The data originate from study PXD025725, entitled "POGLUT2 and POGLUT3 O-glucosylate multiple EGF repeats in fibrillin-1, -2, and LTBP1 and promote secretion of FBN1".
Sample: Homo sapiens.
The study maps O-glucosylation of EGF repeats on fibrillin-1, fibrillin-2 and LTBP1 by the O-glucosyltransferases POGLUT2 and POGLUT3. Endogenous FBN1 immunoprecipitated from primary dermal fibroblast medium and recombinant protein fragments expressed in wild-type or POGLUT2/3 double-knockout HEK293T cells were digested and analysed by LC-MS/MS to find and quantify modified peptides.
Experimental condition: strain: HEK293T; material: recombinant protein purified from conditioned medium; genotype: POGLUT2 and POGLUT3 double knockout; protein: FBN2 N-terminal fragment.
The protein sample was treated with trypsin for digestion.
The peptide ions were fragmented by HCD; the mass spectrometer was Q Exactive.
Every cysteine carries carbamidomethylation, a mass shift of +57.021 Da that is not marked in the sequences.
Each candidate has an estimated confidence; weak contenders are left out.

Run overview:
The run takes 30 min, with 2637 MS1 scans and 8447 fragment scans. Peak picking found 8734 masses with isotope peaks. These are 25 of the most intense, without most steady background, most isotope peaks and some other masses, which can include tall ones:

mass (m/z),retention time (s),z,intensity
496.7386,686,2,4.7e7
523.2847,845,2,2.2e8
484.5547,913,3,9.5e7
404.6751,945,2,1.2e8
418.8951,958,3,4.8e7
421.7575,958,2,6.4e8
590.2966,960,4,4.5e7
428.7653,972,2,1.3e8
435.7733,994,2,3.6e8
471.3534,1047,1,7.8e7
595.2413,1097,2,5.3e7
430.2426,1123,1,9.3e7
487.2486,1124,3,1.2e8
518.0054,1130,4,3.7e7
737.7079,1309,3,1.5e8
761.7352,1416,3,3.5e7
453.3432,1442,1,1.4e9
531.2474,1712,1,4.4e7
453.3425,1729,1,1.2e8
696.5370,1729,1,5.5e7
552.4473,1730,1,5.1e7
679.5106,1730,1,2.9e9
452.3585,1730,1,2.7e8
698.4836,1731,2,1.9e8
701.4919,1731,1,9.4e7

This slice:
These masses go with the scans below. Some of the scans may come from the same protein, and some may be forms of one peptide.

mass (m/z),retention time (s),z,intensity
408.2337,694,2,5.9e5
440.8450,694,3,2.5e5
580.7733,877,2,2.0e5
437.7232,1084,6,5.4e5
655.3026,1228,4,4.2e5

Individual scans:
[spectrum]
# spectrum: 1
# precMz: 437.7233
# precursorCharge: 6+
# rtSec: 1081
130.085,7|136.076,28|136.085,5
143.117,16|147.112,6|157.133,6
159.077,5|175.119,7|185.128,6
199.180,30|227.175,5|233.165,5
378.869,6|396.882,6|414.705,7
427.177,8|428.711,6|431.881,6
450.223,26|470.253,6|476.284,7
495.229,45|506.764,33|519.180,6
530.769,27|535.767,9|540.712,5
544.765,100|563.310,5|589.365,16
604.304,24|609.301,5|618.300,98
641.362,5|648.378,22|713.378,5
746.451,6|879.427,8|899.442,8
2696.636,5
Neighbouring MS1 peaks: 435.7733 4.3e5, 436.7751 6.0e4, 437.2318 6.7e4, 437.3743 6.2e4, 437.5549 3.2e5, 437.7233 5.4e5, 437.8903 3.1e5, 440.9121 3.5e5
Matched peaks:
  130.085 y1-NH3
  136.076 imm(Y)
  147.112 y1
  157.133 internal LA-CO
  185.128 internal LA
  199.180 internal IL-CO
  227.175 internal IL
  414.705 y6++
  450.223 y7++
  470.253 y3
  495.229 b9++
  506.764 y8++
  535.767 b10-H2O++
  544.765 b10++
  563.310 y9++
  604.304 b6-H2O
  609.301 b11-H2O++
  618.300 b11++
  713.378 y5
  899.442 y7
Rank 1: SGSHRPHTEVFPYILADDKWHK selected as M+1 (good, 90%)
Source protein: Protein kinase C-binding protein NELL2 (NELL2, Q99435)

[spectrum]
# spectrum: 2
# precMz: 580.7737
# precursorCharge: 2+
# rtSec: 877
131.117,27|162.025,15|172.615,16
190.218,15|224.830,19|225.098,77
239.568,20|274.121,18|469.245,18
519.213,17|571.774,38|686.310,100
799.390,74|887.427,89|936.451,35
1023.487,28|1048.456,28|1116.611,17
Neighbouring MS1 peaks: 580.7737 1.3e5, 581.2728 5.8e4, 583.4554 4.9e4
Matched peaks:
  274.121 b2
  519.213 b5
  799.390 y7
Rank 1: ICSSATETYK selected as M+1 (tentative, 50%)
Source protein: Nesprin-1 (SYNE1, Q8NF91), if the peptide is right

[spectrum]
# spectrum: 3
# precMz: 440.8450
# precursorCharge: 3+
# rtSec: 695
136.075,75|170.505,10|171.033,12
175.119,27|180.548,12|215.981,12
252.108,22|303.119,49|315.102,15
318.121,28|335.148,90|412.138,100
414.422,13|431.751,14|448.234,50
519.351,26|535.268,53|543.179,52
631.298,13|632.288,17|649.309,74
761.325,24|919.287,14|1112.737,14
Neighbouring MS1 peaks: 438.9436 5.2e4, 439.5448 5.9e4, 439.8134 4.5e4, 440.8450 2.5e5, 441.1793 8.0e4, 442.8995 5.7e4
Matched peaks:
  175.119 y1
  252.108 b2
  318.121 y2-NH3
  335.148 y2
  412.138 b3
  448.234 y3
  535.268 y4
  543.179 b4
  631.298 y5-H2O
  632.288 y5-NH3
  649.309 y5
  761.325 y6-NH3
Rank 1: HNCMENSICR (firm, 99%)
Source protein: Protein kinase C-binding protein NELL2 (NELL2, Q99435)

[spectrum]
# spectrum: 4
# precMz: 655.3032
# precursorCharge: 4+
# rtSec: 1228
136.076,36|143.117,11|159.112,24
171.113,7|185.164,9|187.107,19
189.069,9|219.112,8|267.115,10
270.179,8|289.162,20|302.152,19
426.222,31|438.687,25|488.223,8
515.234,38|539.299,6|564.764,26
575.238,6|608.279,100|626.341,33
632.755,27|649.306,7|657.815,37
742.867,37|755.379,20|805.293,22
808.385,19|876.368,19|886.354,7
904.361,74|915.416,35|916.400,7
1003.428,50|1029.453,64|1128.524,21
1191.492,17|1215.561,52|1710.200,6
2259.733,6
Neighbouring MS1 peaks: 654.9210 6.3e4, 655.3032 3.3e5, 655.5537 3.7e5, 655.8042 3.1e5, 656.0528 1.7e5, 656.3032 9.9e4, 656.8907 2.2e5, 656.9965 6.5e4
Matched peaks:
  136.076 imm(Y)
  143.117 internal GL-CO
  159.112 internal VS-CO
  171.113 internal GL
  187.107 internal VS
  189.069 internal MG
  267.115 a2
  270.179 internal GLV
  289.162 y2
  302.152 internal MGL
  426.222 y3
  515.234 y8++
  539.299 y4
  564.764 y9++
  608.279 y10++
  626.341 y5
  649.306 y11-NH3++
  657.815 y11++
  742.867 y13++
  755.379 y6
  805.293 b7
  808.385 y14++
  876.368 a8
  886.354 b8-H2O
  904.361 b8
  915.416 y7
  1003.428 b9
  1029.453 y8
  1128.524 y9
  1191.492 b11
  1215.561 y10
Rank 1: YMNGHSDVVMGLVSVNCESLHNR (firm, 99%)
Source protein: Cystathionine gamma-lyase (CTH, P32929)

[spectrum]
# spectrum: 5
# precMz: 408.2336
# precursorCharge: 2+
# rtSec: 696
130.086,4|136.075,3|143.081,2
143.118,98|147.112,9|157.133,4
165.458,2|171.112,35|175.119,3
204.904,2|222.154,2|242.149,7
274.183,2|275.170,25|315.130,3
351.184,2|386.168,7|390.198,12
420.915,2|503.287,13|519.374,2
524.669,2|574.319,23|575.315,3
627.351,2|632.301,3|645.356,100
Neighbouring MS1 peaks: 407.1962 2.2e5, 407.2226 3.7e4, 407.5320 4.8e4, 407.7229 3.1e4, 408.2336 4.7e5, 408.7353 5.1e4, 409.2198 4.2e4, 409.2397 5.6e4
Matched peaks:
  130.086 y1-NH3
  143.081 internal AA
  143.118 a2
  147.112 y1
  171.112 b2
  242.149 b3
  275.170 y3
  390.198 y4
  574.319 y6
  627.351 y7-H2O
  645.356 y7
Rank 1: AVAALDGAK (firm, 99%)
Source protein: Cystathionine gamma-lyase (CTH, P32929)

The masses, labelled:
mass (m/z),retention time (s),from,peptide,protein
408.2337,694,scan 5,AVAALDGAK,CTH
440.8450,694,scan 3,HNCMENSICR,NELL2
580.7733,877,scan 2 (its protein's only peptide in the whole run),ICSSATETYK selected as M+1 (uncertain),"SYNE1, if the peptide is right (rests on one peptide)"
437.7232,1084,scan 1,SGSHRPHTEVFPYILADDKWHK selected as M+1,NELL2
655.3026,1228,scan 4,YMNGHSDVVMGLVSVNCESLHNR,CTH

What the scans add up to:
- Scans 1 and 3: 2 peptides of Protein kinase C-binding protein NELL2 (NELL2, Q99435). These scans cover residues 131-152 and 405-414 of its 816 residues.
- Scans 4 and 5: 2 peptides of Cystathionine gamma-lyase (CTH, P32929). These scans cover residues 74-82 and 213-235 of its 405 residues.